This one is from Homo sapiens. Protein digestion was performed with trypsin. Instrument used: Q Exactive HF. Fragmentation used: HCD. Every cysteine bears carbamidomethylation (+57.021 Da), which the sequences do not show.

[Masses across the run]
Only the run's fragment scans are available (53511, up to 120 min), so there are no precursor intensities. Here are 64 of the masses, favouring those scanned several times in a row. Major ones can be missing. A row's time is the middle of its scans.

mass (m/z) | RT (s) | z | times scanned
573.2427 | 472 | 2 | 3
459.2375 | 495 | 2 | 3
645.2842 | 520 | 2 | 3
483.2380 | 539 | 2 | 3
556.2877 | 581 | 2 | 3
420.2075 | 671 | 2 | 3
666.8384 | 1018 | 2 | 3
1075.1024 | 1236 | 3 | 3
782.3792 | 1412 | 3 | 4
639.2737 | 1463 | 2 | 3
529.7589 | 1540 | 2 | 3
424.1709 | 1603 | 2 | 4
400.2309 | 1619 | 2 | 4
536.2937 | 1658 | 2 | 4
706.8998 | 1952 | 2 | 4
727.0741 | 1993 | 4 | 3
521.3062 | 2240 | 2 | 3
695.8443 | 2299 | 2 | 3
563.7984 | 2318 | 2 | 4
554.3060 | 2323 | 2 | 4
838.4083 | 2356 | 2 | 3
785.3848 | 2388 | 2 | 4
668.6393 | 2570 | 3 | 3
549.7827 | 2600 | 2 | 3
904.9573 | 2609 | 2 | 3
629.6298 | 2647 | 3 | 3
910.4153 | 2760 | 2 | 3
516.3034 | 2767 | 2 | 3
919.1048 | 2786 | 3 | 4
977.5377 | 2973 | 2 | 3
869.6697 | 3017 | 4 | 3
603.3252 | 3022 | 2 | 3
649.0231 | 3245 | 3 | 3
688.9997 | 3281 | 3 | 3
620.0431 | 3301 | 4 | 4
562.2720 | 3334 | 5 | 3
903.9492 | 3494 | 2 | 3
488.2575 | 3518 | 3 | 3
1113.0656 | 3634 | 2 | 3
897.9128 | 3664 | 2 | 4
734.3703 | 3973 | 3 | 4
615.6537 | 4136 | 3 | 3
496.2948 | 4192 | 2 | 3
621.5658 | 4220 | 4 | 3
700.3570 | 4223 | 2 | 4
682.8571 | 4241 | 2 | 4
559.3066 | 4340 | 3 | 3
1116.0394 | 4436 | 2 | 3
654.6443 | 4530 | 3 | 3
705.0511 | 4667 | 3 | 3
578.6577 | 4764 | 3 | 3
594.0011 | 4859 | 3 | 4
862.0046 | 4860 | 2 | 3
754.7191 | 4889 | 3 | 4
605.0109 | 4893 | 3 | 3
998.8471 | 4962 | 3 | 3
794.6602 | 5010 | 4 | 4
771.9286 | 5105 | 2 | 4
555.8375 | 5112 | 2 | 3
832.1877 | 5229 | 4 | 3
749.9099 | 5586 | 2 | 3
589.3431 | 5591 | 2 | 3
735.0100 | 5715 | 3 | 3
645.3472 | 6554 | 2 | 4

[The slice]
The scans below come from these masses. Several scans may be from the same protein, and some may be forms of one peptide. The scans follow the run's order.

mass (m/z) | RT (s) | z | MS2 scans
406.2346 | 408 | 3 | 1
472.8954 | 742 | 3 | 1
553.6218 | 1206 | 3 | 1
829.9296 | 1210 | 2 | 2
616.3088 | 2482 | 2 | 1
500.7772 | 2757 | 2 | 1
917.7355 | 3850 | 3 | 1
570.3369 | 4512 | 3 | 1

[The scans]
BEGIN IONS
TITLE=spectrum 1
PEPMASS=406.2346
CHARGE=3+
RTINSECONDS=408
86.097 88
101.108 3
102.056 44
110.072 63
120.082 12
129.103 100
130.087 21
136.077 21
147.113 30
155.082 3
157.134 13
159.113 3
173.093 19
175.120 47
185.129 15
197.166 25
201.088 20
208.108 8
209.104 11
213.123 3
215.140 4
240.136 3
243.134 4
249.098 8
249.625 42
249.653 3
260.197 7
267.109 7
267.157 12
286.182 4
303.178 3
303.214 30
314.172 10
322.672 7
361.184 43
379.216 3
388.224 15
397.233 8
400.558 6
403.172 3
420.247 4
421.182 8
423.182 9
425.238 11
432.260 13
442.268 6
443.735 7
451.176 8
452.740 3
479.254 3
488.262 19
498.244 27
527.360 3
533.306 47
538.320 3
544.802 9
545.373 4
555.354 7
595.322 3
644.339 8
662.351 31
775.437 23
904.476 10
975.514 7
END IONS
Best candidate: KIAELETEKR - near certain
Fragment annotation:
immonium L/I	86.10
a1	101.11
immonium E	102.06
internal IA-CO	157.13
internal AE-CO	173.09
y1	175.12
internal IA	185.13
internal AE	201.09
b4-NH3²⁺	213.12
internal EL-CO	215.14
internal EL	243.13
y4²⁺	267.16
y2	303.21
internal IAE	314.17
y5-H2O²⁺	322.67
y6-H2O²⁺	379.22
y6²⁺	388.22
precursor-NH3³⁺	400.56
b4-NH3	425.24
y3	432.26
b4	442.27
y7-H2O²⁺	443.74
y7²⁺	452.74
y8-H2O²⁺	479.25
y8²⁺	488.26
a5	527.36
y4	533.31
b5-NH3	538.32
y9²⁺	544.80
b5	555.35
y5-H2O	644.34
y5	662.35
y6	775.44
y7	904.48
y8	975.51

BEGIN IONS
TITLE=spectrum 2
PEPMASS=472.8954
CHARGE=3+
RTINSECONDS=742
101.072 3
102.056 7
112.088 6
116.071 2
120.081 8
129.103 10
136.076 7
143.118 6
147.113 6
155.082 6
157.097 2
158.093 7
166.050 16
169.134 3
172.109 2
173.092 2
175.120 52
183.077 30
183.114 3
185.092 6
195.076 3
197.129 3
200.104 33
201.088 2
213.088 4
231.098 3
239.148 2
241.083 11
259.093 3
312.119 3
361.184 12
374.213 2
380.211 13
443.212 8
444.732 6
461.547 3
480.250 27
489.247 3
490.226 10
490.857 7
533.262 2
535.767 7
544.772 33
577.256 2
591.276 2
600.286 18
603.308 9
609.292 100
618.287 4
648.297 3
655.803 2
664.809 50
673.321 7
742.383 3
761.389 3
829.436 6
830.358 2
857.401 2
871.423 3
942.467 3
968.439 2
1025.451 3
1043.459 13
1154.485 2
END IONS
Best candidate: AQEEAERLEADR - near certain
Fragment annotation:
immonium Q	101.07
immonium E	102.06
immonium R-NH3	112.09
y1-NH3	158.09
a2	172.11
internal EA-CO	173.09
y1	175.12
b2-NH3	183.08
b2	200.10
internal EA	201.09
internal EE-CO	231.10
internal EE-H2O	241.08
internal EE	259.09
b3-NH3	312.12
y3	361.18
y6²⁺	380.21
y7²⁺	444.73
y8²⁺	480.25
y4	490.23
y9-H2O²⁺	535.77
y9²⁺	544.77
y10-H2O²⁺	600.29
y5	603.31
y10²⁺	609.29
y11-NH3²⁺	664.81
y11²⁺	673.32
y6-NH3	742.38
y7-NH3	871.42
y8-NH3	942.47

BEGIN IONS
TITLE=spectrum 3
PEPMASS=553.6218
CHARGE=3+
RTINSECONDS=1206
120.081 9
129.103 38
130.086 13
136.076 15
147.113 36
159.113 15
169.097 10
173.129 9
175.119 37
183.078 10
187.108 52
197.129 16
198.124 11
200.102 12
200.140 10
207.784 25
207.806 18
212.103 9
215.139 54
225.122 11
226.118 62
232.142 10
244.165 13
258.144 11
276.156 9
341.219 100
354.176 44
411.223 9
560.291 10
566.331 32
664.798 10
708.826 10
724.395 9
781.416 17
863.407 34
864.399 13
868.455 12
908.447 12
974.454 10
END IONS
Best candidate: VSPQQPGPSGSAPQPPK - near certain
Fragment annotation:
y1-H2O	129.10
y1-NH3	130.09
y1	147.11
a2	159.11
b2-H2O	169.10
b2	187.11
y2	244.17
y3	341.22
internal PQQ	354.18
y12²⁺	560.29
y5	566.33
y7	724.40
y8	781.42
y9	868.46

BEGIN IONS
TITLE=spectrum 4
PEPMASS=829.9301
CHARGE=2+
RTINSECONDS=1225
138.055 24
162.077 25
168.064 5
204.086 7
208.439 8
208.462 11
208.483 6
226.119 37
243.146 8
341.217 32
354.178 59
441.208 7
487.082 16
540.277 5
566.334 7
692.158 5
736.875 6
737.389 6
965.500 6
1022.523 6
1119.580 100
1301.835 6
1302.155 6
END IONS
Best candidate: VSPQQPGPSGSAPQPPK - very likely
Fragment annotation:
internal PQ	226.12
y3	341.22
internal PQQ	354.18
internal SPQQ	441.21
b5	540.28
y5	566.33
y15²⁺	736.88
y10	965.50
y11	1022.52
y12	1119.58

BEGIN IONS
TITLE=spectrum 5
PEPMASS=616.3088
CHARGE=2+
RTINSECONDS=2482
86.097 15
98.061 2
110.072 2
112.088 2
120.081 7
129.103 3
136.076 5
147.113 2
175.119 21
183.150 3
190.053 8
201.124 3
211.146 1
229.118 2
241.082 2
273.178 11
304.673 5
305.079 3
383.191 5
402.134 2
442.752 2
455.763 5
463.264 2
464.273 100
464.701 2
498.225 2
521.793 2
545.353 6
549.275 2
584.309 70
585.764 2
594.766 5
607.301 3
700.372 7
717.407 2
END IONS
Best candidate: (ac)-M(ox)DPLGDTLRR - near certain
Fragment annotation:
immonium L/I	86.10
immonium R-NH3	112.09
y1	175.12
internal PL-CO	183.15
b1	190.05
internal PL	211.15
b2-CH4SO	241.08
b2	305.08
internal DPLG	383.19
b3	402.13
y8-NH3²⁺	455.76
y8²⁺	464.27
y9²⁺	521.79
y4	545.35
precursor-CH4SO²⁺	584.31
precursor-H2O²⁺	607.30
y6-NH3	700.37
y6	717.41

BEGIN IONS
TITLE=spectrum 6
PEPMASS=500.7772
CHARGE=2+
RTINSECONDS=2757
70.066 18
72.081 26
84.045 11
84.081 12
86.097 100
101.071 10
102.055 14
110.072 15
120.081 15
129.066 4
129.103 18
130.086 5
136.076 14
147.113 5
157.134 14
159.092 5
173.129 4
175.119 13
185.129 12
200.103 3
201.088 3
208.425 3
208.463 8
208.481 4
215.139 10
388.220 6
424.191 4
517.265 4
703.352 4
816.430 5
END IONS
Best candidate: LALWEGPSK - near certain
Fragment annotation:
immonium P	70.07
immonium E-H2O	84.05
immonium K-NH3	84.08
immonium L/I	86.10
immonium E	102.06
y1-H2O	129.10
y1-NH3	130.09
y1	147.11
a2	157.13
immonium W	159.09
b2	185.13
y4	388.22
y5	517.27
y6	703.35
y7	816.43

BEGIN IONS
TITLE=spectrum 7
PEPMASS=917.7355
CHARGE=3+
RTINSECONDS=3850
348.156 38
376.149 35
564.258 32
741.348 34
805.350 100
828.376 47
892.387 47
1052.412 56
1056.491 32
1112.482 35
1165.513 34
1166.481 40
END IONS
Best candidate: YFNAGQTCVAPDYVLCSPEM(ox)QER - toss-up
Fragment annotation:
internal PDY	376.15
y6-CH4SO	741.35
y6	805.35
y7	892.39
y8	1052.41
b10	1112.48

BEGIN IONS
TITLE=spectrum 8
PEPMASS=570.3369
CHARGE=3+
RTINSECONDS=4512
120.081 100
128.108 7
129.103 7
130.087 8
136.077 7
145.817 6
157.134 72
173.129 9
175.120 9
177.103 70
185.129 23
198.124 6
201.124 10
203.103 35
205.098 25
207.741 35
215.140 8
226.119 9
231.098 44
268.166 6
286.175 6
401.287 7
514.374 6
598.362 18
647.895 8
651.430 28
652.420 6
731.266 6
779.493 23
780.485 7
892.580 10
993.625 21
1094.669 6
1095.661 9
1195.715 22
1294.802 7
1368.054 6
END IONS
Best candidate: AITEVTTTLQHILIR - near certain
Fragment annotation:
a2	157.13
y1	175.12
b2	185.13
b3-H2O	268.17
b3	286.18
y3	401.29
y4	514.37
y10²⁺	598.36
y11²⁺	647.90
y5	651.43
y6	779.49
y7	892.58
y8	993.63
y9	1094.67
y10	1195.72
y11	1294.80

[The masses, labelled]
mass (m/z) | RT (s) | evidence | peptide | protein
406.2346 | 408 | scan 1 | KIAELETEKR | DNALI1
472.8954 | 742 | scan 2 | AQEEAERLEADR | EZR
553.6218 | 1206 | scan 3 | VSPQQPGPSGSAPQPPK | DNALI1
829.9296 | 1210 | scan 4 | VSPQQPGPSGSAPQPPK | DNALI1
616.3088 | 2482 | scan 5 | (ac)-M(ox)DPLGDTLRR | ALDH3B1
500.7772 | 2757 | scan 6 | LALWEGPSK | FARP2
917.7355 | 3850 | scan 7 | YFNAGQTCVAPDYVLCSPEM(ox)QER (uncertain) | ALDH3B1 (or a close relative), if the peptide is right
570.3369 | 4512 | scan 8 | AITEVTTTLQHILIR | FARP2

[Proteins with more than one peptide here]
- Scans 1, 3 and 4: 2 peptides of Axonemal dynein light intermediate polypeptide 1 (DNALI1, O14645). These scans cover residues 33-49 and 192-201 of its 258 residues.
- Scans 6 and 8: 2 peptides of FERM, ARHGEF and pleckstrin domain-containing protein 2 (FARP2, O94887). These scans cover residues 601-609 and 715-729 of its 1054 residues.